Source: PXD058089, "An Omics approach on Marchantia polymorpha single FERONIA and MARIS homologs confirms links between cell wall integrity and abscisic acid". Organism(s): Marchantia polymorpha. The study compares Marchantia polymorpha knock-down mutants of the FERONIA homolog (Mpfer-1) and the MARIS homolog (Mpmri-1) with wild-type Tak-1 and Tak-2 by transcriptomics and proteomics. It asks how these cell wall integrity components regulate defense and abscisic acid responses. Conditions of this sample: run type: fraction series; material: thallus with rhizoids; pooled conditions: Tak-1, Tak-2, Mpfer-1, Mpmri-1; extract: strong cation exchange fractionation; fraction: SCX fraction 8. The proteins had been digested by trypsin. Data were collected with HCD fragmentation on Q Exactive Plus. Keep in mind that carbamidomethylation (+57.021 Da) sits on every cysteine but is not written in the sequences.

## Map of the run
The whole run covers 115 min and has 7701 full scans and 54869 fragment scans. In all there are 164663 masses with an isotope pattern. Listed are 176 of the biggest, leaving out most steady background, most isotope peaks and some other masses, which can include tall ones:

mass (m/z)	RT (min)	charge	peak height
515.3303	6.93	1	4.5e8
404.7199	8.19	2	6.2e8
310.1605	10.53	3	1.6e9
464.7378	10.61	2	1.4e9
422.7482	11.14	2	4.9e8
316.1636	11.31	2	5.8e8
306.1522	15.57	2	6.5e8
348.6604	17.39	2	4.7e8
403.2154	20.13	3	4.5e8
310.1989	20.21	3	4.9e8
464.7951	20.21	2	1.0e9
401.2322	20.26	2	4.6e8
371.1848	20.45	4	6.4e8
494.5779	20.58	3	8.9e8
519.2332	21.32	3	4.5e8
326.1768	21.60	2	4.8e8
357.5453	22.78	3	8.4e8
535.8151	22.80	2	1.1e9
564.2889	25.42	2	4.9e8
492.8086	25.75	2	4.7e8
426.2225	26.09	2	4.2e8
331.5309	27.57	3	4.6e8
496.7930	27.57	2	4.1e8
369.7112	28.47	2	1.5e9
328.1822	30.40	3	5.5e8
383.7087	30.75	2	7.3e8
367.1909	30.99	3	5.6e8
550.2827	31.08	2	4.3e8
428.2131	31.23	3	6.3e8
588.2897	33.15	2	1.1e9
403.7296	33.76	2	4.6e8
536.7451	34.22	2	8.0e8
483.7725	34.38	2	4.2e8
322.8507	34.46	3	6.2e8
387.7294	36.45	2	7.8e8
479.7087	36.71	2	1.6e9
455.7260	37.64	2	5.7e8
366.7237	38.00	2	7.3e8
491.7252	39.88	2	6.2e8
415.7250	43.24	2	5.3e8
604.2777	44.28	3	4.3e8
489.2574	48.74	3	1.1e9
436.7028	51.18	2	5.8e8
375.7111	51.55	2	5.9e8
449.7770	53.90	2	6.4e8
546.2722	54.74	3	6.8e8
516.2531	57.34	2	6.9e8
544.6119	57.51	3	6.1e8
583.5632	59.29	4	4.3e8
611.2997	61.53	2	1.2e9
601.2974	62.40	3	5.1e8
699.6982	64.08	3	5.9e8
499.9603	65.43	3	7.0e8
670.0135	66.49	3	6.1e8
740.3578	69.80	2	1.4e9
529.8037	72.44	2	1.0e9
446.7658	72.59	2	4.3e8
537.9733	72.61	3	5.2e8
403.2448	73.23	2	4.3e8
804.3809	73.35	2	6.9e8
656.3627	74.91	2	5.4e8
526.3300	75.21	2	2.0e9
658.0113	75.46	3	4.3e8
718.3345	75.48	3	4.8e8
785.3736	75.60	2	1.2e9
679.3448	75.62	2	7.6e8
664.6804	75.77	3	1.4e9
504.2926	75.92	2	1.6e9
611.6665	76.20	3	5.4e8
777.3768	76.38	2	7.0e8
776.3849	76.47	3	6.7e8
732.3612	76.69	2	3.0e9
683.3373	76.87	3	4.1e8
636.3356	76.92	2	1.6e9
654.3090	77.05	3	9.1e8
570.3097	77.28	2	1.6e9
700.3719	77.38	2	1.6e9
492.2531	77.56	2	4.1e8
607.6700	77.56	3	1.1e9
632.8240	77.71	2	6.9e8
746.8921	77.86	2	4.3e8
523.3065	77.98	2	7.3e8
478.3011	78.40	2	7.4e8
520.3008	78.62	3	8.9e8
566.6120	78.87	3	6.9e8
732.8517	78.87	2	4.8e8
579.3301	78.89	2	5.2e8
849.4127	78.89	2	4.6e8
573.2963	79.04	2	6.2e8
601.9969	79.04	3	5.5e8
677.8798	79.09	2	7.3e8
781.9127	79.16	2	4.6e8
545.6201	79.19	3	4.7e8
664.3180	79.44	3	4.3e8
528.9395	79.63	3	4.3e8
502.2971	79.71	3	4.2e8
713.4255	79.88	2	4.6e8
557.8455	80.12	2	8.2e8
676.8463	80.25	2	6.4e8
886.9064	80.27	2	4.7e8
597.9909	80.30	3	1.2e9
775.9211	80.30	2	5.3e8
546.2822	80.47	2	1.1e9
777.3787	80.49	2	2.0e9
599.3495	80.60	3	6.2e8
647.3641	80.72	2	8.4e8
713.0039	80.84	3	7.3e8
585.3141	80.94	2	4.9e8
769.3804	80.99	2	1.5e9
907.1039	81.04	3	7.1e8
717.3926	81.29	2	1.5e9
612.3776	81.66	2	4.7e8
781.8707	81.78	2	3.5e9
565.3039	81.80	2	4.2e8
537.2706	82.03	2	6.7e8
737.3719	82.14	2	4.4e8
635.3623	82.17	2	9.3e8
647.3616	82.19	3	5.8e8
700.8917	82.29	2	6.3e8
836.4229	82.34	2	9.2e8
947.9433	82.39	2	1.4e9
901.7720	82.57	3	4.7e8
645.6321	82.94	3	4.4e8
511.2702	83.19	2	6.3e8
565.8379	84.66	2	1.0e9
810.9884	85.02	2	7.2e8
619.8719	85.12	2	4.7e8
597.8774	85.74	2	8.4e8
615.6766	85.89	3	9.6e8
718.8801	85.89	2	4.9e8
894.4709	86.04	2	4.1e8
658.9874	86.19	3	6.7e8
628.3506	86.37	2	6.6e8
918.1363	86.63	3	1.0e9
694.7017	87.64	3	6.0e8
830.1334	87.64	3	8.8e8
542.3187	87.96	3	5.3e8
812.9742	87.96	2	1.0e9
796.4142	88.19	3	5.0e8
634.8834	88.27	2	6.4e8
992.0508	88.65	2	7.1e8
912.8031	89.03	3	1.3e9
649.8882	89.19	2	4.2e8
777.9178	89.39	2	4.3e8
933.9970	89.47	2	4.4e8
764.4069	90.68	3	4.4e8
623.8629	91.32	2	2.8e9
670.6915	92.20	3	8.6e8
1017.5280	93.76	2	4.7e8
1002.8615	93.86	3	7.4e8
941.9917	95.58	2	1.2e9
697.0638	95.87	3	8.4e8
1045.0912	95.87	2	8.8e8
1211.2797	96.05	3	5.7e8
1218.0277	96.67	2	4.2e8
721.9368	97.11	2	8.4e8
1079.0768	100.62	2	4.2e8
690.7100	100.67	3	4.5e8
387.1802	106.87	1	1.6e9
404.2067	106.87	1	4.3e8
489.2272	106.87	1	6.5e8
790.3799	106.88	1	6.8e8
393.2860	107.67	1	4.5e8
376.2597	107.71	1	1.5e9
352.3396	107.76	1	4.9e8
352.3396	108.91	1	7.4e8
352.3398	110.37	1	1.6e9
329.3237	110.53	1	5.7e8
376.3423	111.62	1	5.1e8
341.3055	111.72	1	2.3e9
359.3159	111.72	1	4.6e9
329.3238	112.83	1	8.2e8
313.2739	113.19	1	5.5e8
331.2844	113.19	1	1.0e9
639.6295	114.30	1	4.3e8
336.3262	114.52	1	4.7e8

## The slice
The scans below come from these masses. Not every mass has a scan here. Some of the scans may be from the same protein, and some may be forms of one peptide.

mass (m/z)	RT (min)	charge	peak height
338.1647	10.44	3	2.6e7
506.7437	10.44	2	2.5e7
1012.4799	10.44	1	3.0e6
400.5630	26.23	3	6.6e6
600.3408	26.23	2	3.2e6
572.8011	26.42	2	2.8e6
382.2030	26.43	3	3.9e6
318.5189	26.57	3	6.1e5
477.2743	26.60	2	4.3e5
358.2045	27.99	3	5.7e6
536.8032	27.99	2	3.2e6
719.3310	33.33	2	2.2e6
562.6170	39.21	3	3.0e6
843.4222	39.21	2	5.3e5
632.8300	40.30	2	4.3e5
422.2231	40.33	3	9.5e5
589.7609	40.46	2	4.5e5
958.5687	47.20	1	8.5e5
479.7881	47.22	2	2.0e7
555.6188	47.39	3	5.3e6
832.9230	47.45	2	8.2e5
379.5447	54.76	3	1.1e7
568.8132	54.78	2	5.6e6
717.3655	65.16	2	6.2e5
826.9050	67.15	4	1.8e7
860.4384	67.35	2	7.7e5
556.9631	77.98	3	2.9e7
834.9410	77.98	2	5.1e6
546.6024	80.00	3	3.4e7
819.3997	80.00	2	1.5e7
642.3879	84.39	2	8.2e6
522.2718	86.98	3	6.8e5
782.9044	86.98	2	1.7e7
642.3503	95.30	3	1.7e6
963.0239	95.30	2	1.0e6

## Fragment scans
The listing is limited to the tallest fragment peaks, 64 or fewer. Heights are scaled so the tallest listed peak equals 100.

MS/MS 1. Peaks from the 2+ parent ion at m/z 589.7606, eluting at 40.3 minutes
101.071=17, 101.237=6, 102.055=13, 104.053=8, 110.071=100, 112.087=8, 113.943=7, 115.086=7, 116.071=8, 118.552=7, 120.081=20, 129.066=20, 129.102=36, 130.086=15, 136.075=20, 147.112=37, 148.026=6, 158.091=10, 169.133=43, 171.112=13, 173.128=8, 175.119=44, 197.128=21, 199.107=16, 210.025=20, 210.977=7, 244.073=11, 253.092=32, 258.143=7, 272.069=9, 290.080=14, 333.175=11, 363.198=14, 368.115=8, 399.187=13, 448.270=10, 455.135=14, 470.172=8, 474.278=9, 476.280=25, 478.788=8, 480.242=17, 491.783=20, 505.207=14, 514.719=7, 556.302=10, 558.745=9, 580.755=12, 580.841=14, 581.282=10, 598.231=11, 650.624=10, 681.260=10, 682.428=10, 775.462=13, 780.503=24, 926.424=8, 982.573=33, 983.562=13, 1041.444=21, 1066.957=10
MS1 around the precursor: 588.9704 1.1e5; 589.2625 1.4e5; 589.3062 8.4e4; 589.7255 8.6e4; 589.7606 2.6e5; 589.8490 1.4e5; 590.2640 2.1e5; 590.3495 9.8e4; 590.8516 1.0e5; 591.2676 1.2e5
Peak identities: y1+ +K 147.11 | y3+ +GE 333.18 | y4+ +F 480.24 | y8+ 926.42 | y9+ +D 1041.44 | b2+ +HD 253.09 | b3+ +D 368.12 | b5+ +MV 598.23 | y1-H2O+ 129.10 | y1-NH3+ 130.09 | y2-H2O+ 258.14 | b6-H2O+ 681.26 | p-H2O++ 580.76 | imm. E 102.06 | imm. M 104.05 | imm. H 110.07 | imm. F 120.08
Sequence: HDDMVTFGEK
Assignment confidence: almost certain, 99%
Competing matches: none in contention

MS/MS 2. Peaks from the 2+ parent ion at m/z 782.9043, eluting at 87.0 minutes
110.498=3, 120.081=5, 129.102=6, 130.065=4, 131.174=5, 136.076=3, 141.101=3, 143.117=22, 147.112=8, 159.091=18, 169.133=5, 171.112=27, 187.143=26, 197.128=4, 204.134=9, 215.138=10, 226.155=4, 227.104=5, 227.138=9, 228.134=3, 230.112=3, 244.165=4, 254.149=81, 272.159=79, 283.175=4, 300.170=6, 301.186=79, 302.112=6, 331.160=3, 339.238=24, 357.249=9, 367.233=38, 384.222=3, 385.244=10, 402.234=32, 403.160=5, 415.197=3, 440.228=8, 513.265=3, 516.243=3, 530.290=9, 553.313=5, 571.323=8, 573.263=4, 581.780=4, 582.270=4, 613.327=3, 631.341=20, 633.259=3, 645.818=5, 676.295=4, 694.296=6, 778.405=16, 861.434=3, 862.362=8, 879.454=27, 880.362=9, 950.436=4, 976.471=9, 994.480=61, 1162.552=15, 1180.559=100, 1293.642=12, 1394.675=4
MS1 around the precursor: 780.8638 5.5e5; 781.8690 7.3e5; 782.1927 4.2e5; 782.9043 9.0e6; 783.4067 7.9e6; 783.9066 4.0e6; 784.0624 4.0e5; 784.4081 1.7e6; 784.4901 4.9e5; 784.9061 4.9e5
Peak identities: y1+ +K 147.11 | y2+ +G 204.13 | y3+ +P 301.19 | y4+ +T 402.23 | y5+ +Q 530.29 | y6+ +T 631.34 | y7+ +F 778.41 | y8+ +T 879.45 | y8++ 440.23 | y9+ +D 994.48 | y10+ +W 1180.56 | y11+ +I 1293.64 | b2+ +GL 171.11 | b3+ +T 272.16 | b4+ +I 385.24 | b5+ +W 571.32 | y1-H2O+ 129.10 | y3-H2O+ 283.18 | y4-H2O+ 384.22 | y5-NH3+ 513.27 | y6-H2O+ 613.33 | y9-H2O+ 976.47 | y10-H2O+ 1162.55 | y10-H2O++ 581.78 | y10-NH3++ 582.27 | b3-H2O+ 254.15 | b4-H2O+ 367.23 | b5-H2O+ 553.31 | a2+ 143.12 | a3+ 244.17 | a4+ 357.25 | internal LT-CO 187.14 | internal LT-H2O 197.13 | internal LT 215.14 | internal TQ 230.11 | internal IW 300.17 | internal WD 302.11 | internal TQT 331.16 | internal WDT 403.16 | internal IWD 415.20 | internal TIWD 516.24 | imm. F 120.08 | imm. W 159.09
Sequence: GLTIWDTFTQTPGK
Assignment confidence: almost certain, 99%
Competing matches: none in contention

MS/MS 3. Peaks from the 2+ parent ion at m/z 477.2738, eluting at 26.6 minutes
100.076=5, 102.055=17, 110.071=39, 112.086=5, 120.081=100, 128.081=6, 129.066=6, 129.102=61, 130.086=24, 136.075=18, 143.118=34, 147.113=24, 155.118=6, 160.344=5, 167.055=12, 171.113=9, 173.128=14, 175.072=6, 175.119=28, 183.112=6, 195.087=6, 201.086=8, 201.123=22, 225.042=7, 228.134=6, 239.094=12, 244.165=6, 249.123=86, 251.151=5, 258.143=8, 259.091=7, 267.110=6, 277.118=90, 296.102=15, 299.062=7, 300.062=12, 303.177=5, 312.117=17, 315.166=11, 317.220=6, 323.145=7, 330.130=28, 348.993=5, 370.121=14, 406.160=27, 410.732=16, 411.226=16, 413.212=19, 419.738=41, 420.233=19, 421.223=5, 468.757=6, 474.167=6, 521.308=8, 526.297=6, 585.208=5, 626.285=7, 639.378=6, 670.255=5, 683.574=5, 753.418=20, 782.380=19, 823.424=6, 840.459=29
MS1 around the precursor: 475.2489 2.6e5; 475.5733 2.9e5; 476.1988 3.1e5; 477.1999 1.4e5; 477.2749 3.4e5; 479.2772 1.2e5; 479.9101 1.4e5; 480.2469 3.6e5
Peak identities: y1+ +K 147.11 | y3+ +HE 413.21 | y4+ +I 526.30 | y5+ +L 639.38 | y6+ +N 753.42 | y7+ +S 840.46 | b2+ +LS 201.12 | b3+ +N 315.17 | y1-H2O+ 129.10 | y1-NH3+ 130.09 | y2-H2O+ 258.14 | y7-NH3+ 823.42 | b2-H2O+ 183.11 | b4-NH3+ 411.23 | a2+ 173.13 | p-NH3++ 468.76 | imm. E 102.06 | imm. H 110.07
Sequence: LSNLIHEK
Assignment confidence: almost certain, 99%
Competing matches: none in contention

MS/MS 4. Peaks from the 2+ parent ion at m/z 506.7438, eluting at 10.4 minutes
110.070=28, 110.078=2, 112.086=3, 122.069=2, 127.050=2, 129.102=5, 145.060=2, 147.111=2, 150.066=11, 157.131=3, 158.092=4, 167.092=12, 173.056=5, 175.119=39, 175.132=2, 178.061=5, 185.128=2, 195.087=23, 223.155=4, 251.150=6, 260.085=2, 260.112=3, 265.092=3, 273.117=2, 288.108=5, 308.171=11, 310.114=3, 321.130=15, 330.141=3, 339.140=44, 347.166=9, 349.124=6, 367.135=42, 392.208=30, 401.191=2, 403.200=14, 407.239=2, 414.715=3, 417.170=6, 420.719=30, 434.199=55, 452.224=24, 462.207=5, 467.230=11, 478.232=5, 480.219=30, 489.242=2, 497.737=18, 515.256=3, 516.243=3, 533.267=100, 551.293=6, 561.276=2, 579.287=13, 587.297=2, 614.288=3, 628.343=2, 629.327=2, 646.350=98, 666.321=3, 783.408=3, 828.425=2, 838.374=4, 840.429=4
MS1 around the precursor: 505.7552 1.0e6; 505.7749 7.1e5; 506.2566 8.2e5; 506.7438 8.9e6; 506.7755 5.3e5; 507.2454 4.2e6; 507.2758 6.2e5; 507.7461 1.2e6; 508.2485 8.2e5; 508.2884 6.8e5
Peak identities: y1+ +R 175.12 | y3+ +GD 347.17 | y4+ +S 434.20 | y5+ +V 533.27 | y6+ +L 646.35 | y7+ +H 783.41 | y7++ 392.21 | y8+ +G 840.43 | y8++ 420.72 | y9++ +D 478.23 | b2+ +GD 173.06 | b4+ +GH 367.14 | b5+ +L 480.22 | b6+ +V 579.29 | b7+ +S 666.32 | b9+ +GD 838.37 | y1-NH3+ 158.09 | y2-NH3+ 273.12 | y3-NH3+ 330.14 | y4-NH3+ 417.17 | y5-H2O+ 515.26 | y5-NH3+ 516.24 | y6-H2O+ 628.34 | y6-NH3+ 629.33 | b4-H2O+ 349.12 | b5-H2O+ 462.21 | b6-H2O+ 561.28 | a2+ 145.06 | a4+ 339.14 | a5+ 452.22 | a6+ 551.29 | p-H2O++ 497.74 | internal GH-CO 167.09 | internal GH 195.09 | internal HL-CO 223.16 | internal HL 251.15 | internal SGD 260.09 | internal GHL 308.17 | internal DGH 310.11 | internal GHLV 407.24 | imm. H 110.07 | imm. R-NH3 112.09
Sequence: GDGHLVSGDR
Assignment confidence: almost certain, 99%
Competing matches: none in contention

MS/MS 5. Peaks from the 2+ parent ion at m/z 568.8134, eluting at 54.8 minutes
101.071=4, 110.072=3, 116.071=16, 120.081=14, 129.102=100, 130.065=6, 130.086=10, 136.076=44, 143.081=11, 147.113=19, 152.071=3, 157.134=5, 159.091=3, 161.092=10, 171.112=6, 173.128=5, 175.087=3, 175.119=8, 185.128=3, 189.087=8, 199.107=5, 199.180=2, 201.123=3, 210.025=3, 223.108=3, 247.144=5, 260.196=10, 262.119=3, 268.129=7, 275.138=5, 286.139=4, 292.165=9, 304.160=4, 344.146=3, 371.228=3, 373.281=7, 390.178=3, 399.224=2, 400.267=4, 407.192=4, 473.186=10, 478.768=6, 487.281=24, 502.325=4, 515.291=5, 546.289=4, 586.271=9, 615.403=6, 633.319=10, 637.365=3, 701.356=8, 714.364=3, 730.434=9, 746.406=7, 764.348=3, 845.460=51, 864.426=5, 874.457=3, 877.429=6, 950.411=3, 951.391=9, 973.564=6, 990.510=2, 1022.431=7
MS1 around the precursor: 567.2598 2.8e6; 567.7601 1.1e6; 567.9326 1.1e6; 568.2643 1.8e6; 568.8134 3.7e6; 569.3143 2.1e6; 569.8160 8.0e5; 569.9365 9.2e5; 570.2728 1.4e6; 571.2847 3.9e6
Peak identities: y1+ +K 147.11 | y2+ +L 260.20 | y3+ +L 373.28 | y4+ +E 502.33 | y5+ +I 615.40 | y6+ +D 730.43 | y7+ +D 845.46 | y8+ +K 973.56 | y8++ 487.28 | b2+ +YK 292.17 | b3+ +D 407.19 | b6+ +DIE 764.35 | b7+ +L 877.43 | b8+ +L 990.51 | y1-H2O+ 129.10 | y1-NH3+ 130.09 | y8-NH3++ 478.77 | b2-NH3+ 275.14 | internal DDI 344.15 | internal DDIE 473.19 | imm. Y 136.08
Sequence: YKDDIELLK
Assignment confidence: almost certain, 99%
Competing matches: none in contention

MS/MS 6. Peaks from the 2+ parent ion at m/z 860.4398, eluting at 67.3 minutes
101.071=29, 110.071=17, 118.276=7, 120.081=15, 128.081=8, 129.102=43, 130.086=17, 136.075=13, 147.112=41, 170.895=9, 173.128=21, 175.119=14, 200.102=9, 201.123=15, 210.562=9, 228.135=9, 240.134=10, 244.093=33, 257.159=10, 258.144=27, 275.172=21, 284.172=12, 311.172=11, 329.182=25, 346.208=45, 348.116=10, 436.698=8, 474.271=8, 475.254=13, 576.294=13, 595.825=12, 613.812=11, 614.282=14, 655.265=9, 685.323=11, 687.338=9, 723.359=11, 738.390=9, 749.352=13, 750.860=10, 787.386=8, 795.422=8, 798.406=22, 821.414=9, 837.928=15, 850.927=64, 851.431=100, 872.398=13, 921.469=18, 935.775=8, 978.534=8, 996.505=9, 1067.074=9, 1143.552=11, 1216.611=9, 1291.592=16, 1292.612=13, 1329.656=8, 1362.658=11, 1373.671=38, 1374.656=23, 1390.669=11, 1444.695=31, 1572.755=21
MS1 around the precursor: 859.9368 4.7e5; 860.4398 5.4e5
Peak identities: y1+ +K 147.11 | y2+ +Q 275.17 | y3+ +A 346.21 | y4+ +E 475.25 | y5+ +T 576.29 | y6+ +F 723.36 | y8+ +PT 921.47 | y10++ +RL 595.83 | y13++ +IGD 738.39 | y14++ +N 795.42 | b2+ +EN 244.09 | b6+ 685.32 | b7+ +L 798.41 | b9+ +PT 996.51 | b10+ +F 1143.55 | b12+ +TE 1373.67 | b12++ 687.34 | b13+ +A 1444.70 | b14+ +Q 1572.76 | y1-H2O+ 129.10 | y1-NH3+ 130.09 | y2-H2O+ 257.16 | y2-NH3+ 258.14 | b11-H2O++ 613.81 | a3+ 329.18 | p-H2O++ 850.93 | p-NH3++ 851.43 | internal AQ 200.10 | internal NI 228.14 | imm. Q 101.07 | imm. F 120.08
Sequence: ENIGDRLPTFTEAQK via the M+1 peak
Assignment confidence: almost certain, 99%
Competing matches: none in contention

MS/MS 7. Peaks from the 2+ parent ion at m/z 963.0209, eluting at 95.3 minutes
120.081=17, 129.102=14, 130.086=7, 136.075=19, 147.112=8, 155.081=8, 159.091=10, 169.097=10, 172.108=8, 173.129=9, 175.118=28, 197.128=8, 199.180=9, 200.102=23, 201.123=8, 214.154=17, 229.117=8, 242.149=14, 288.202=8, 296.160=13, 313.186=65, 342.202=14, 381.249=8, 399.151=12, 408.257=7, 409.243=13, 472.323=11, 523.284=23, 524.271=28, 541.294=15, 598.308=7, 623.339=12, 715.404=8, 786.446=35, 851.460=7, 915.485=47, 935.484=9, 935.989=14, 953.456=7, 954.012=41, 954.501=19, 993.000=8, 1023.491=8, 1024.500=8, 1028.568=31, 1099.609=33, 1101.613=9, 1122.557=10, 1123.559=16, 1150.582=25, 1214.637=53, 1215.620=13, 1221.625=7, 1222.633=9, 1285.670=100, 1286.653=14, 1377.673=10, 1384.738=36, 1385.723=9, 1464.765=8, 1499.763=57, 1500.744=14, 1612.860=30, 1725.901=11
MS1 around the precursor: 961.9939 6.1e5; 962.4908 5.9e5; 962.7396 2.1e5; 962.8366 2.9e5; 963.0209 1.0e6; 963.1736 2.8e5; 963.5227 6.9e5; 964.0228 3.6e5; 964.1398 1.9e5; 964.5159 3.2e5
Peak identities: y1+ +R 175.12 | y2+ +I 288.20 | y4+ +AL 472.32 | y6+ +NE 715.40 | y7+ +A 786.45 | y8+ +E 915.49 | y9+ +L 1028.57 | y10+ +A 1099.61 | y11+ +D 1214.64 | y12+ +A 1285.67 | y13+ +V 1384.74 | y14+ +D 1499.76 | y15+ +L 1612.86 | b2+ +QA 200.10 | b3+ +L 313.19 | b5+ +LD 541.29 | b3-NH3+ 296.16 | b4-H2O+ 408.26 | b4-NH3+ 409.24 | b5-H2O+ 523.28 | b5-NH3+ 524.27 | b6-NH3+ 623.34 | b11-NH3+ 1122.56 | a2+ 172.11 | p-H2O++ 954.01 | p-NH3++ 954.50 | internal LD-CO 201.12 | internal LD 229.12 | internal LLD 342.20
Sequence: QALLDVADALEANEALIR
Assignment confidence: almost certain, 99%
Competing matches: none in contention

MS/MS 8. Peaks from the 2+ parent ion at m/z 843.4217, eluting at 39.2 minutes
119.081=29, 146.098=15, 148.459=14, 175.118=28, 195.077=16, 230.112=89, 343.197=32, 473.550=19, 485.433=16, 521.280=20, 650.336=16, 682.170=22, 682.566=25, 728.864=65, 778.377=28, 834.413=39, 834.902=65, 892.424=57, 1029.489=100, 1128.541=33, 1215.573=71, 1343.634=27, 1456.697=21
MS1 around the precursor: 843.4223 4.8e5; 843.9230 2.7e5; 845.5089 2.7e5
Peak identities: y1+ +R 175.12 | y4+ +AQF 521.28 | y5+ +E 650.34 | y6+ +Q 778.38 | y7+ +N 892.42 | y8+ +H 1029.49 | y9+ +V 1128.54 | y10+ +S 1215.57 | y11+ +Q 1343.63 | y12+ +L 1456.70 | y12++ 728.86 | b2+ +TQ 230.11 | b3+ +L 343.20 | p-H2O++ 834.41 | p-NH3++ 834.90
Sequence: TQLQSVHNQEAQFR
Assignment confidence: almost certain, 99%
Competing matches: none in contention

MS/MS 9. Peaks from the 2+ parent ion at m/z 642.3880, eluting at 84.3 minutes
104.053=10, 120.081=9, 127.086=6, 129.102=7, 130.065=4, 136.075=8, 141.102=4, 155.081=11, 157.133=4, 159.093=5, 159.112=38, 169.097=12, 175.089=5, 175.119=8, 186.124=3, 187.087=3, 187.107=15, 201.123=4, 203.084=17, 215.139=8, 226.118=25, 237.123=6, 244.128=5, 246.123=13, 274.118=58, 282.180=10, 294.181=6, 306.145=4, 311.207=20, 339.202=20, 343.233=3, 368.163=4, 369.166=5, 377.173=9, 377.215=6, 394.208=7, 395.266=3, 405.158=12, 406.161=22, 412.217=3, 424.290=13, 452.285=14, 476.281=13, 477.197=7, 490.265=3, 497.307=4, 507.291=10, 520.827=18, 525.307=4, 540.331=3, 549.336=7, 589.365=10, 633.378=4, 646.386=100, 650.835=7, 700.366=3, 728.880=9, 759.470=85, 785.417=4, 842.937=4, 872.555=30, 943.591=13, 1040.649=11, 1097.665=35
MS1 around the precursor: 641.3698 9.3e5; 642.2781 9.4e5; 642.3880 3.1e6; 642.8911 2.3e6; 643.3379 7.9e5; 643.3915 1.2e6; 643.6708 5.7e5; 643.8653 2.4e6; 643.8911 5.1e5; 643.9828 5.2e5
Peak identities: y1+ +R 175.12 | y3+ +TT 377.22 | y4+ +V 476.28 | y5+ +L 589.37 | y6+ +G 646.39 | y7+ +I 759.47 | y8+ +L 872.56 | y9+ +A 943.59 | y10+ +P 1040.65 | y10++ 520.83 | y11+ +G 1097.67 | y11++ 549.34 | b2+ +SV 187.11 | b3+ +G 244.13 | b5+ +PA 412.22 | b6+ +L 525.31 | y11-H2O++ 540.33 | b2-H2O+ 169.10 | b3-H2O+ 226.12 | b5-H2O+ 394.21 | b6-H2O+ 507.29 | a2+ 159.11 | a6+ 497.31 | p-H2O++ 633.38 | internal GP-CO 127.09 | internal GP 155.08 | internal VT 201.12 | internal PAL 282.18 | internal GPAL 339.20 | internal PALI 395.27 | internal PALIG 452.29
Sequence: SVGPALIGLVTTR
Assignment confidence: almost certain, 99%
Competing matches: none in contention

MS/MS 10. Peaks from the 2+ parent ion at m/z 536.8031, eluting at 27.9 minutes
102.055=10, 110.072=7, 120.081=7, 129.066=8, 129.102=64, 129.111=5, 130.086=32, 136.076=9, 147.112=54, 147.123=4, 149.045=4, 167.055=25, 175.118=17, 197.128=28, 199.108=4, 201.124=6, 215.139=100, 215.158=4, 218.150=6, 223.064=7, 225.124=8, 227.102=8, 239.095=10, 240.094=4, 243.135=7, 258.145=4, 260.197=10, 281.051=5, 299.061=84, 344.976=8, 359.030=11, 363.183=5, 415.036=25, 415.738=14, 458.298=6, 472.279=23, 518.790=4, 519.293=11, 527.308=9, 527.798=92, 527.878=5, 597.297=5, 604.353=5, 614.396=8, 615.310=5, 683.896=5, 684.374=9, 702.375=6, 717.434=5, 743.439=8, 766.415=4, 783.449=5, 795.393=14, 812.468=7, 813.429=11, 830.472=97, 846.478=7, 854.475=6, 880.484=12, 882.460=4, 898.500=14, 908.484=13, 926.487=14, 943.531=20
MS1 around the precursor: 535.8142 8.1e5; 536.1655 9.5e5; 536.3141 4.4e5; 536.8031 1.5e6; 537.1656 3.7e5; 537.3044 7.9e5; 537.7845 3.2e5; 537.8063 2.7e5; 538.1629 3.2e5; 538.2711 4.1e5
Peak identities: y1+ +K 147.11 | y2+ +L 260.20 | y4+ +PT 458.30 | y5+ +R 614.40 | y6+ +E 743.44 | y7+ +S 830.47 | y7++ 415.74 | y8++ +I 472.28 | b2+ +EI 243.14 | b5+ +SER 615.31 | b8+ +PTL 926.49 | y1-H2O+ 129.10 | y1-NH3+ 130.09 | y7-H2O+ 812.47 | b2-H2O+ 225.12 | b5-H2O+ 597.30 | b7-H2O+ 795.39 | b8-H2O+ 908.48 | a1+ 102.06 | a2+ 215.14 | a8+ 898.50 | p-H2O++ 527.80 | internal PT 199.11 | internal IS 201.12
Sequence: EISERPTLK
Assignment confidence: almost certain, 99%
Competing matches: none in contention

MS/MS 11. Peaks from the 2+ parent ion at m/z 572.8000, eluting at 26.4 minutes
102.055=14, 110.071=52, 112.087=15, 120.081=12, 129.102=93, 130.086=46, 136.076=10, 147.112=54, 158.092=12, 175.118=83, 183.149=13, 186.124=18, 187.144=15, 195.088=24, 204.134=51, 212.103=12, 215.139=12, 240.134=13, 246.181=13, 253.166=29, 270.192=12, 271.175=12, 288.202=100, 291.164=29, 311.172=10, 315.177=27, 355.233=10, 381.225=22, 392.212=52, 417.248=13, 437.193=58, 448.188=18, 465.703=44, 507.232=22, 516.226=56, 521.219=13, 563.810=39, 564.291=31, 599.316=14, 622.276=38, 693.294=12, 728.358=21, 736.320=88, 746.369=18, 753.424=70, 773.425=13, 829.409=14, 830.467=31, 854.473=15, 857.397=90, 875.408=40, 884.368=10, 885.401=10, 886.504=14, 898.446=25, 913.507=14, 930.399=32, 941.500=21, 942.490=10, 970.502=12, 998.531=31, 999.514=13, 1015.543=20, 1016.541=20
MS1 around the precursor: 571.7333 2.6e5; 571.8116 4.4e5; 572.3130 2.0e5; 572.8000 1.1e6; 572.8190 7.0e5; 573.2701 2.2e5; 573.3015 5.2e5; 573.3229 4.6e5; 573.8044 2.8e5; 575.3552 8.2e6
Peak identities: y1+ +R 175.12 | y2+ +L 288.20 | y3+ +E 417.25 | y6+ +AEE 746.37 | y7+ +E 875.41 | b2+ +LR 270.19 | b5+ +EAE 599.32 | b6+ +E 728.36 | b7+ +E 857.40 | y1-NH3+ 158.09 | y2-NH3+ 271.18 | b2-NH3+ 253.17 | b3-H2O+ 381.23 | a7+ 829.41 | p-NH3++ 564.29 | imm. E 102.06 | imm. R-NH3 112.09
Sequence: LREAEEELR
Assignment confidence: highly likely, 90%
Competing matches: none in contention

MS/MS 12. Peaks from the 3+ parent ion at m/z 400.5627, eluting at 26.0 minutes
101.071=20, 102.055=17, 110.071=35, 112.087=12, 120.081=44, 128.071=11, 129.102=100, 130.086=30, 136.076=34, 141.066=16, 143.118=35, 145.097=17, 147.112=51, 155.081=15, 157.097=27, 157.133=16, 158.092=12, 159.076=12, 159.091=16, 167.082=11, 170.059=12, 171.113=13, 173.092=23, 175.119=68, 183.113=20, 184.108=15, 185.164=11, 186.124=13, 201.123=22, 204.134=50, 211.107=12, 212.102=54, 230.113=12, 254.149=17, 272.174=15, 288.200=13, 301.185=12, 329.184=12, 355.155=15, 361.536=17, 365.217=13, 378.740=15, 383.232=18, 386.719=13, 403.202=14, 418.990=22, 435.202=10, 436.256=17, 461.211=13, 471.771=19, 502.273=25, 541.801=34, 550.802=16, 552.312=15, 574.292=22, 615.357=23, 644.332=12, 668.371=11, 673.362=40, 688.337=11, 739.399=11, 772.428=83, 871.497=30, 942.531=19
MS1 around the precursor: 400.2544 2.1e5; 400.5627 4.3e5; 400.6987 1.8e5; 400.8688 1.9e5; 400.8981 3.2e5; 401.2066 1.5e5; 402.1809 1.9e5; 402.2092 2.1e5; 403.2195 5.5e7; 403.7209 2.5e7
Peak identities: y1+ +K 147.11 | y2+ +G 204.13 | y6+ 673.36 | y7+ +V 772.43 | y7++ 386.72 | y8+ +V 871.50 | y8++ 436.26 | y9+ +A 942.53 | y9++ 471.77 | y11++ +GT 550.80 | b2+ +VG 157.10 | b4+ +TA 329.18 | y1-NH3+ 130.09 | y2-H2O+ 186.12 | y11-H2O++ 541.80 | a2+ 129.10 | a4+ 301.19 | internal GTA-H2O 212.10 | internal GTA 230.11 | imm. R-NH3 112.09
Sequence: VGTAVVTRPDGK
Assignment confidence: almost certain, 99%
Competing matches: none in contention

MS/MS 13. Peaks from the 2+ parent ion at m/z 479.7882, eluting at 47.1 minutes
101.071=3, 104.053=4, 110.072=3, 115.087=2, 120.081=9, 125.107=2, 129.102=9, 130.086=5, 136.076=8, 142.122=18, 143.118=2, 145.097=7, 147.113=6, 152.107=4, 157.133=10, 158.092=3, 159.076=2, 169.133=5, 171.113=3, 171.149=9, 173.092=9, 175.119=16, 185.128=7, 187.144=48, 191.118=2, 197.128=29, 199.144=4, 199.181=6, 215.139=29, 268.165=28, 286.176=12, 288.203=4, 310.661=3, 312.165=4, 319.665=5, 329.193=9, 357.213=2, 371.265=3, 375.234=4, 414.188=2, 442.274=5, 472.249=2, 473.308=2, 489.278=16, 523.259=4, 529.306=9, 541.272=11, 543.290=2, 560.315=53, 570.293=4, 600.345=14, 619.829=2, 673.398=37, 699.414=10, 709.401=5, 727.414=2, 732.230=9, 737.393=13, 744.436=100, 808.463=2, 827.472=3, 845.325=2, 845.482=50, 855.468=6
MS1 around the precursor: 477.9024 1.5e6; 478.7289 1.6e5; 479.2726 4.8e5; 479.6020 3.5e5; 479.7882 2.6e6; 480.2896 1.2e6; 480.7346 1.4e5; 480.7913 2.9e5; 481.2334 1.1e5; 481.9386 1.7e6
Peak identities: y1+ +R 175.12 | y2+ +I 288.20 | y3+ +S 375.23 | y4+ +N 489.28 | y5+ +A 560.32 | y6+ +L 673.40 | y7+ +A 744.44 | y8+ +T 845.48 | b2+ +IT 215.14 | b3+ +A 286.18 | y1-NH3+ 158.09 | y4-NH3+ 472.25 | y5-NH3+ 543.29 | y7-NH3+ 727.41 | y8-H2O+ 827.47 | b2-H2O+ 197.13 | b3-H2O+ 268.17 | a2+ 187.14 | internal TA-CO 145.10 | internal AL-CO 157.13 | internal TA 173.09 | internal AL 185.13 | internal TALA 357.21
Sequence: ITALANSIR
Assignment confidence: almost certain, 99%
Competing matches: none in contention
Another precursor seems to contribute: RPAESPVVASIGPR, 3+, precursor 479.27. Ions: y3+ 329.19 | y4+ 442.27 | y5+ 529.31 | b5+ 541.27 | y6+ 600.35 | y7+ 699.41 | b7+ 737.39

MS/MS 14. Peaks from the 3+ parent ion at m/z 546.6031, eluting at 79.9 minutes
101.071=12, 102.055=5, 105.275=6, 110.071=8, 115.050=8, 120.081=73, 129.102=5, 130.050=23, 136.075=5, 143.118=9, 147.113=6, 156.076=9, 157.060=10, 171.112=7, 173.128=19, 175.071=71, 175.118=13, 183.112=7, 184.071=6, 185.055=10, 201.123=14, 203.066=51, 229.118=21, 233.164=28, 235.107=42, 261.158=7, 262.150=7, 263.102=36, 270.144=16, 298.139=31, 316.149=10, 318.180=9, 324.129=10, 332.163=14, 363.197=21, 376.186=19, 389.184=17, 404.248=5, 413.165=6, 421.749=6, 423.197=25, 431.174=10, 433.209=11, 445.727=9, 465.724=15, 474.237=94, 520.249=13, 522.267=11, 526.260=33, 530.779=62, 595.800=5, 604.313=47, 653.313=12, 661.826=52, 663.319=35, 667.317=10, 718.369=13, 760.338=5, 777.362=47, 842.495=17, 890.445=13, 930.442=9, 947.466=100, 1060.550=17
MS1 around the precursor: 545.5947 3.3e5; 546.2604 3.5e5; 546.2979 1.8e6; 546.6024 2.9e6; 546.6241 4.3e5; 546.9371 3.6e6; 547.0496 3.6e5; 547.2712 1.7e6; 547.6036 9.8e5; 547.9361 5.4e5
Peak identities: y1+ +R 175.12 | y2+ +S 262.15 | y3+ +T 363.20 | y4+ +Y 526.26 | y5+ +H 663.32 | y5++ 332.16 | y6+ +N 777.36 | y6++ 389.18 | y7+ +L 890.45 | y7++ 445.73 | y8+ +G 947.47 | y8++ 474.24 | y9+ +I 1060.55 | y9++ 530.78 | y10++ +F 604.31 | y11++ +D 661.83 | y12++ +L 718.37 | b2+ +DS 203.07 | b3+ +L 316.15 | b4+ +D 431.17 | y6-NH3+ 760.34 | y8-NH3+ 930.44 | y8-NH3++ 465.72 | y9-NH3++ 522.27 | y10-NH3++ 595.80 | y11-NH3++ 653.31 | b2-H2O+ 185.06 | b3-H2O+ 298.14 | b4-H2O+ 413.17 | a2+ 175.07 | internal IG-CO 143.12 | internal IG 171.11 | internal SL-CO 173.13 | internal SL-H2O 183.11 | internal SL 201.12 | internal LD 229.12 | internal FI-CO 233.16 | internal DF-CO 235.11 | internal FI 261.16 | internal DF 263.10 | internal FIG 318.18 | internal LDF 376.19 | internal DFIG 433.21 | imm. H 110.07 | imm. F 120.08 | imm. Y 136.08
Sequence: DSLDFIGLNHYTSR
Assignment confidence: almost certain, 99%
Competing matches: none in contention

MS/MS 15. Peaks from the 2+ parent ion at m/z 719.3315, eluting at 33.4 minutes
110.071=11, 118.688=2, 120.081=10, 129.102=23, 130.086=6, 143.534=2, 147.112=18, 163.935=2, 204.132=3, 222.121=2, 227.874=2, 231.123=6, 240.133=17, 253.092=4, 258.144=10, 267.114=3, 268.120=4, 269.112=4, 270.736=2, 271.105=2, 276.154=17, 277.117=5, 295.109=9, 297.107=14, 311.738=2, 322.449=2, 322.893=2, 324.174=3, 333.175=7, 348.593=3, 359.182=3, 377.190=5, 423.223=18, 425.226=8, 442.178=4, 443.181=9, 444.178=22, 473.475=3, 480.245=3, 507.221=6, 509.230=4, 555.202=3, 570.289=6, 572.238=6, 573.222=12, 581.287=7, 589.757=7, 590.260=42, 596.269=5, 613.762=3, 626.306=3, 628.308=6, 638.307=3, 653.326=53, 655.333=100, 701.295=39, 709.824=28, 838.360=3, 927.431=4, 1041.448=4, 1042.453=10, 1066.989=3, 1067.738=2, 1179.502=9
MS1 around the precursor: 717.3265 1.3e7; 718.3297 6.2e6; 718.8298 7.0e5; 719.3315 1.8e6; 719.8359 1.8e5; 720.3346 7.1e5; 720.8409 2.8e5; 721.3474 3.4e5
Peak identities: y1+ +K 147.11 | y2+ +E 276.15 | y3+ +G 333.18 | y4+ +F 480.25 | y5+ +T 581.29 | y9+ 1041.45 | y10++ +H 589.76 | b2+ +EK 258.14 | y1-H2O+ 129.10 | y1-NH3+ 130.09 | b2-H2O+ 240.13 | b3-H2O+ 377.19 | b10-NH3++ 572.24 | imm. H 110.07 | imm. F 120.08 | y10++ isotope 590.26 | y9+ isotope 1042.45
Sequence: EKHDDMVTFGEK via the M+2 peak
Assignment confidence: almost certain, 99%
Competing matches: none in contention

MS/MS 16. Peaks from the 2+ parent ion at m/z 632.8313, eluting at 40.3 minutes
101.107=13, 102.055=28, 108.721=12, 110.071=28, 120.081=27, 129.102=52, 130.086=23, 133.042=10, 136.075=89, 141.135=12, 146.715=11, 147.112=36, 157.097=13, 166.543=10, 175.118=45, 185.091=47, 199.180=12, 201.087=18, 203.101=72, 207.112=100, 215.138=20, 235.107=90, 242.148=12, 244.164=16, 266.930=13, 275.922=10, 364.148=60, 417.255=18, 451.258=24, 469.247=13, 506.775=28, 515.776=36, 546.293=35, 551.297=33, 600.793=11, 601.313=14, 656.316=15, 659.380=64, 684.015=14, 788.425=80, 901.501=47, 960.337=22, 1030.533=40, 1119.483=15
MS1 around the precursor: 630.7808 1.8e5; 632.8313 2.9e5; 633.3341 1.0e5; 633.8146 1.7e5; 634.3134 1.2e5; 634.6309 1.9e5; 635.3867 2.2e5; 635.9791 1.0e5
Peak identities: y1+ +K 147.11 | y3+ +NR 417.26 | y4+ +E 546.29 | y5+ +I 659.38 | y6+ +E 788.43 | y7+ +L 901.50 | y7++ 451.26 | y8+ +E 1030.53 | y8++ 515.78 | y9++ +A 551.30 | b2+ +YA 235.11 | b3+ +E 364.15 | y1-H2O+ 129.10 | y1-NH3+ 130.09 | y8-H2O++ 506.78 | a2+ 207.11 | internal AE 201.09 | imm. K 101.11 | imm. E 102.06 | imm. Y 136.08
Sequence: YAELEIENRK
Assignment confidence: almost certain, 99%
Competing matches: none in contention

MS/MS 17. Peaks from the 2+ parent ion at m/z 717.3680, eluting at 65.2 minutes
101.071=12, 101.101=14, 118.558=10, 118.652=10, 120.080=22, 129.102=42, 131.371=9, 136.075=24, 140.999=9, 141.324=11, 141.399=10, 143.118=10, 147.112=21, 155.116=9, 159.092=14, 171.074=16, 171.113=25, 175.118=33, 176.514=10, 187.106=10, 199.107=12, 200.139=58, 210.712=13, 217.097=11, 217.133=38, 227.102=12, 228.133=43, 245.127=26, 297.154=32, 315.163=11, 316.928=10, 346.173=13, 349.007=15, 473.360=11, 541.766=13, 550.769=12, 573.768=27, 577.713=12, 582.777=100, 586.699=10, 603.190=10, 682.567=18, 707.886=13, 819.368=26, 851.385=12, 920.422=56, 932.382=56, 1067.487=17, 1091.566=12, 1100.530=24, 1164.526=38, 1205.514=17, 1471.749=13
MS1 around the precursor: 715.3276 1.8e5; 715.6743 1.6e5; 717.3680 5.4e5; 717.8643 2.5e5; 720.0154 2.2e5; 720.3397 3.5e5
Peak identities: none made
Sequence: not identified

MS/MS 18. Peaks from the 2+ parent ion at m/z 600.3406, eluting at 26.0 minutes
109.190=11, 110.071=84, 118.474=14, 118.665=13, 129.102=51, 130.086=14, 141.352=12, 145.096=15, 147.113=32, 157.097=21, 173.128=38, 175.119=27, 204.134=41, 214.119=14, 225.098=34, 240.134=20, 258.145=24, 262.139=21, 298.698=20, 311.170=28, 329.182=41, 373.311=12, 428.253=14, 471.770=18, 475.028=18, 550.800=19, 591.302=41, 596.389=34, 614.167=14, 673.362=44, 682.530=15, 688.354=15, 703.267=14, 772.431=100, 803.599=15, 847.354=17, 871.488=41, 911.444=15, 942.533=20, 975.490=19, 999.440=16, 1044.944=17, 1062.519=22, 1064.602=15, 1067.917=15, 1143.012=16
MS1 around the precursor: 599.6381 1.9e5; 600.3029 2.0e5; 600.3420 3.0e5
The same neutral mass as scan 12, at another charge and at about the same time. The peaks in common include scan 12's b2+, b4+, y1+, y2+, y6+, y7+, y9+ and y9++.
Peak identities: y1+ +K 147.11 | y2+ +G 204.13 | y6+ 673.36 | y7+ +V 772.43 | y9+ +AV 942.53 | y9++ 471.77 | b2+ +VG 157.10 | b3+ +T 258.15 | b4+ +A 329.18 | b5+ +V 428.25 | y1-NH3+ 130.09 | b3-H2O+ 240.13 | b4-H2O+ 311.17 | a2+ 129.10
Sequence: VGTAVVTRPDGK
Assignment confidence: almost certain, 99%
Competing matches: none in contention

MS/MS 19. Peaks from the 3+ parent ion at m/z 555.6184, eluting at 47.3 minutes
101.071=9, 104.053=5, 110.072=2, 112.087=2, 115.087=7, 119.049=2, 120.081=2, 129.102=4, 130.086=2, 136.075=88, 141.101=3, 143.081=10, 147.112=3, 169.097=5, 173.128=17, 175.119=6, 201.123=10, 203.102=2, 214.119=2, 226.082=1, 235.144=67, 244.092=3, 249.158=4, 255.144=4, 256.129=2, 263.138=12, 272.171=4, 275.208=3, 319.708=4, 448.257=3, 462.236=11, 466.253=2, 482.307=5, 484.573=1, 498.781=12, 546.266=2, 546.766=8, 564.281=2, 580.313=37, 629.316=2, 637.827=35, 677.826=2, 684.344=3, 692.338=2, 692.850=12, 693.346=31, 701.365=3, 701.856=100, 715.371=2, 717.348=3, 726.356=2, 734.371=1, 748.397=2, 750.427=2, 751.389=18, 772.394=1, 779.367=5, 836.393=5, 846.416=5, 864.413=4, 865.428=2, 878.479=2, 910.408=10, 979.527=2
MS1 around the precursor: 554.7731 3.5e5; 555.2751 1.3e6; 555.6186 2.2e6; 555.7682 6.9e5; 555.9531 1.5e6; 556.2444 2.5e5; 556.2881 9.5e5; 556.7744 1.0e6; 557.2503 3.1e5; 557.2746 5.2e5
Peak identities: y1+ +R 175.12 | y2+ +P 272.17 | y4+ +PI 482.31 | y5++ +R 319.71 | y7++ +QE 448.26 | y8++ +T 498.78 | y9++ +Y 580.31 | y10++ +D 637.83 | y11++ +Q 701.86 | y12++ +V 751.39 | b2+ +YV 263.14 | y2-NH3+ 255.14 | y6-NH3+ 750.43 | y7-NH3+ 878.48 | y8-NH3+ 979.53 | y10-NH3++ 629.32 | y11-H2O++ 692.85 | y11-NH3++ 693.35 | a2+ 235.14 | internal QD 244.09 | imm. Q 101.07 | imm. R-NH3 112.09 | imm. Y 136.08
Sequence: YVQDYTQERPIPR
Assignment confidence: almost certain, 99%
Competing matches: none in contention
Another precursor seems to contribute: TVMSQLM[Oxidation]ER, 2+, precursor 555.77. Ions: b2+ 201.12 | y4+ 564.28 | y5+ 692.34 | y6+ 779.37 | y7+ 910.41

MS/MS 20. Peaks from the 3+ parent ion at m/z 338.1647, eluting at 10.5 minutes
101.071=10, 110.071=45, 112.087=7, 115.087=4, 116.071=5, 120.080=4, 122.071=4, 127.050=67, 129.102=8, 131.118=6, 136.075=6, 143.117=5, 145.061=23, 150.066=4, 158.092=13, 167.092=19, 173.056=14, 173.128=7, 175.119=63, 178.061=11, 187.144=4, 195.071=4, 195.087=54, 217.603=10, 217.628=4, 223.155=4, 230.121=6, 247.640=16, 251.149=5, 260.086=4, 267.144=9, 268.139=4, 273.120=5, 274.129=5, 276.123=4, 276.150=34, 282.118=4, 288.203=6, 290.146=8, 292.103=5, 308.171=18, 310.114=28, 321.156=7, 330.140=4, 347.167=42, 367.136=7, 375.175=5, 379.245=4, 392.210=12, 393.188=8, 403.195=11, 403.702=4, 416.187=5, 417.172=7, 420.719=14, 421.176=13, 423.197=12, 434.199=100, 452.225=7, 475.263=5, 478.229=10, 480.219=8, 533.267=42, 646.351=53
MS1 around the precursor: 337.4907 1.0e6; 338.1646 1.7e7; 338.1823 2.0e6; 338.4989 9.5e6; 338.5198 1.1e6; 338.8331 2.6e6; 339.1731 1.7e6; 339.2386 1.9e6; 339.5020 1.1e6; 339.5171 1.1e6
The same neutral mass as scan 4, in a different charge state and at about the same time. The peaks in common include that scan's y1+, y3+, y4+, y5+, y6+, y7++, y8++ and y9++.
Peak identities: y1+ +R 175.12 | y2+ +D 290.15 | y3+ +G 347.17 | y4+ +S 434.20 | y4++ 217.60 | y5+ +V 533.27 | y6+ +L 646.35 | y7++ +H 392.21 | y8++ +G 420.72 | y9++ +D 478.23 | b2+ +GD 173.06 | b4+ +GH 367.14 | b5+ +L 480.22 | y1-NH3+ 158.09 | y2-NH3+ 273.12 | y3-NH3+ 330.14 | y4-H2O+ 416.19 | y4-NH3+ 417.17 | a2+ 145.06 | a5+ 452.23 | internal GH-CO 167.09 | internal GH 195.09 | internal HL-CO 223.16 | internal HL 251.15 | internal SGD 260.09 | internal GHL 308.17 | internal DGH 310.11 | internal DGHL 423.20 | imm. H 110.07 | imm. R-NH3 112.09
Sequence: GDGHLVSGDR
Assignment confidence: almost certain, 99%
Competing matches: none in contention

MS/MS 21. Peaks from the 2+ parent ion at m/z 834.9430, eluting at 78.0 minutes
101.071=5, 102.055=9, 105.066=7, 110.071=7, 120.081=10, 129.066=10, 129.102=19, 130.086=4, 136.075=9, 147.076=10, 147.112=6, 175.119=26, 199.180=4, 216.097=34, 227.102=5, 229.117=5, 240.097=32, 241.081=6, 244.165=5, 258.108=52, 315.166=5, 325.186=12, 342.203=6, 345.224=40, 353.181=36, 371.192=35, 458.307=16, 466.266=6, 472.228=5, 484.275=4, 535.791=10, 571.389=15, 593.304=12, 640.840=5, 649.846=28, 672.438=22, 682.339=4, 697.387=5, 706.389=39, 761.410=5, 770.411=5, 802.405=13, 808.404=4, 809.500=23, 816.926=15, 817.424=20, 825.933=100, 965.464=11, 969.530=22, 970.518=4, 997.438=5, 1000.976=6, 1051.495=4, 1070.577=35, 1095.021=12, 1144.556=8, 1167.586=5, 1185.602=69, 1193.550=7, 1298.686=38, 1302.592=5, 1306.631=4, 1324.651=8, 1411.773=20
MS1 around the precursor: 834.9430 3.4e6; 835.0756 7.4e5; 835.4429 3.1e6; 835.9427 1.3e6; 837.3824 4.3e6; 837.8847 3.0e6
Peak identities: y1+ +R 175.12 | y3+ +GL 345.22 | y4+ +I 458.31 | y5+ +L 571.39 | y6+ +T 672.44 | y7+ +H 809.50 | y8+ +C 969.53 | y9+ +T 1070.58 | y9++ 535.79 | y10+ +D 1185.60 | y10++ 593.30 | y11+ +L 1298.69 | y11++ 649.85 | y12+ +L 1411.77 | y12++ 706.39 | y13++ +Q 770.41 | b2+ +EQ 258.11 | b3+ +L 371.19 | b4+ +L 484.28 | b8+ 997.44 | b11+ +TLI 1324.65 | y10-H2O+ 1167.59 | y11-H2O++ 640.84 | y12-H2O++ 697.39 | y13-H2O++ 761.41 | b2-H2O+ 240.10 | b2-NH3+ 241.08 | b3-H2O+ 353.18 | b4-H2O+ 466.27 | b6-H2O+ 682.34 | b10-H2O+ 1193.55 | b11-H2O+ 1306.63 | a1+ 102.06 | p-H2O++ 825.93 | internal LD 229.12 | internal LLD 342.20 | imm. Q 101.07 | imm. H 110.07
Sequence: EQLLDTCHTLIGLR
Assignment confidence: almost certain, 99%
Competing matches: none in contention

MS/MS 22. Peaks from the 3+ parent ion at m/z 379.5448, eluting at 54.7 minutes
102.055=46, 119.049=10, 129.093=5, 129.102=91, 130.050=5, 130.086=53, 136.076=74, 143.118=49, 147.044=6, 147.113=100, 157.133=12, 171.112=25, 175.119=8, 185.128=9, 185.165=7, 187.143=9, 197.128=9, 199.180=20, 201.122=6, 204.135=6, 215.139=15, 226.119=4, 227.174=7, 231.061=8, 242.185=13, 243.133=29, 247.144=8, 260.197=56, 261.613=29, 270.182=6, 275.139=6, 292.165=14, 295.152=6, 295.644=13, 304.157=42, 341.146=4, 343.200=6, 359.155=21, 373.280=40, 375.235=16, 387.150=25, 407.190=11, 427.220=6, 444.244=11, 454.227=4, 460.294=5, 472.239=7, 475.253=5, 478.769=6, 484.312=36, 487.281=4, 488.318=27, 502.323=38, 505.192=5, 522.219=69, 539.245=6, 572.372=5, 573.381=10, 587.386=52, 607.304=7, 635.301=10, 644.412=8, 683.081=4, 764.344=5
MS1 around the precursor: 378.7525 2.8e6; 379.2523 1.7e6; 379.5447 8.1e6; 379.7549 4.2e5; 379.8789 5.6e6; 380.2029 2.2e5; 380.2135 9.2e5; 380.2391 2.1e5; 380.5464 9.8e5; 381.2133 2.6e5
The same neutral mass as scan 5, at another charge and at about the same time. The peaks in common include scan 5's b2+, b3+, b6+, y1+, y2+, y3+, y4+ and y8++.
Peak identities: y1+ +K 147.11 | y2+ +L 260.20 | y3+ +L 373.28 | y3++ 187.14 | y4+ +E 502.32 | y8++ 487.28 | b2+ +YK 292.17 | b3+ +D 407.19 | b4+ +D 522.22 | b4++ 261.61 | b5+ +I 635.30 | b6+ +E 764.34 | y1-H2O+ 129.10 | y1-NH3+ 130.09 | y2-H2O+ 242.19 | y4-H2O+ 484.31 | y8-NH3++ 478.77 | b2-NH3+ 275.14 | b4-NH3+ 505.19 | a5+ 607.30 | internal LL-CO 199.18 | internal IE-CO 215.14 | internal LL 227.17 | internal DD 231.06 | internal IE 243.13 | internal KDD 359.16 | internal KDDI 472.24 | imm. E 102.06 | imm. Y 136.08
Sequence: YKDDIELLK
Assignment confidence: almost certain, 99%
Competing matches: none in contention

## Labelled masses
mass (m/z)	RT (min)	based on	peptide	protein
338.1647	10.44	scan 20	GDGHLVSGDR	Uncharacterized protein (A0A176WD93)
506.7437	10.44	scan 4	GDGHLVSGDR	Uncharacterized protein (A0A176WD93)
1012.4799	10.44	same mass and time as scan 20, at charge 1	GDGHLVSGDR	Uncharacterized protein (A0A176WD93)
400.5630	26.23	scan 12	VGTAVVTRPDGK	Uncharacterized protein (A0A176WD93)
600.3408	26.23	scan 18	VGTAVVTRPDGK	Uncharacterized protein (A0A176WD93)
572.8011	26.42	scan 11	LREAEEELR	Protein CASP (A0A176WI88)
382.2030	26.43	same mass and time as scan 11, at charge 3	LREAEEELR	Protein CASP (A0A176WI88)
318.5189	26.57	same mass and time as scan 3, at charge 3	LSNLIHEK	Protein CASP (A0A176WI88)
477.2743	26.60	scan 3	LSNLIHEK	Protein CASP (A0A176WI88)
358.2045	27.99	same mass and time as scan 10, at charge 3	EISERPTLK	Protein CASP (A0A176WI88)
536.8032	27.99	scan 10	EISERPTLK	Protein CASP (A0A176WI88)
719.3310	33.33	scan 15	EKHDDMVTFGEK via the M+2 peak	Uncharacterized protein (A0A176WD93)
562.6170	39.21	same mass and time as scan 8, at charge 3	TQLQSVHNQEAQFR	Protein CASP (A0A176WI88)
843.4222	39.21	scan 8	TQLQSVHNQEAQFR	Protein CASP (A0A176WI88)
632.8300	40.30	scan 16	YAELEIENRK	Protein CASP (A0A176WI88)
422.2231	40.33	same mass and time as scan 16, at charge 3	YAELEIENRK	Protein CASP (A0A176WI88)
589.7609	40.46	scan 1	HDDMVTFGEK	Uncharacterized protein (A0A176WD93)
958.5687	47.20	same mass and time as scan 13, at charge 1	ITALANSIR	Uncharacterized protein (A0A176WD93)
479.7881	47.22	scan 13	ITALANSIR	Uncharacterized protein (A0A176WD93)
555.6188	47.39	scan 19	YVQDYTQERPIPR	Protein CASP (A0A176WI88)
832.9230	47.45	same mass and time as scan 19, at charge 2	YVQDYTQERPIPR	Protein CASP (A0A176WI88)
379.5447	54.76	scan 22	YKDDIELLK	Beta-glucosidase (A0A176W777)
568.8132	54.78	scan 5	YKDDIELLK	Beta-glucosidase (A0A176W777)
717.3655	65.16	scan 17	no label	-
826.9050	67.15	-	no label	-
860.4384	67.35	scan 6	ENIGDRLPTFTEAQK via the M+1 peak	Beta-glucosidase (A0A176W777)
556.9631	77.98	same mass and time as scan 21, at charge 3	EQLLDTCHTLIGLR	Uncharacterized protein (A0A176WD93)
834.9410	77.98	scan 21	EQLLDTCHTLIGLR	Uncharacterized protein (A0A176WD93)
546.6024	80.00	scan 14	DSLDFIGLNHYTSR	Beta-glucosidase (A0A176W777)
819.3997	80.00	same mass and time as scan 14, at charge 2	DSLDFIGLNHYTSR	Beta-glucosidase (A0A176W777)
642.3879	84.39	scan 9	SVGPALIGLVTTR	Uncharacterized protein (A0A176WD93)
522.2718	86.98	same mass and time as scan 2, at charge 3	GLTIWDTFTQTPGK	Beta-glucosidase (A0A176W777)
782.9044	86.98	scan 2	GLTIWDTFTQTPGK	Beta-glucosidase (A0A176W777)
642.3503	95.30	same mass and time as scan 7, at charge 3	QALLDVADALEANEALIR	Uncharacterized protein (A0A176WD93)
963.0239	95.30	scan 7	QALLDVADALEANEALIR	Uncharacterized protein (A0A176WD93)

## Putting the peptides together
- Scans 1, 4, 7, 9, 12, 13, 15, 18, 20 and 21: 8 peptides of Uncharacterized protein (AXG93_4201s1430, A0A176WD93). These scans cover residues 196-207, 310-323, 395-406, 494-511, 541-549, 634-646 and 870-879 of its 909 residues.
- Scans 2, 5, 6, 14 and 22: 4 peptides of Beta-glucosidase (AXG93_115s1620, A0A176W777). These scans cover residues 100-113, 130-138, 349-363 and 368-381 of its 561 residues.
- Scans 3, 8, 10, 11, 16 and 19: 6 peptides of Protein CASP (AXG93_2278s1520, A0A176WI88). These scans cover residues 143-152, 290-303, 353-360, 370-378, 534-542 and 571-583 of its 706 residues.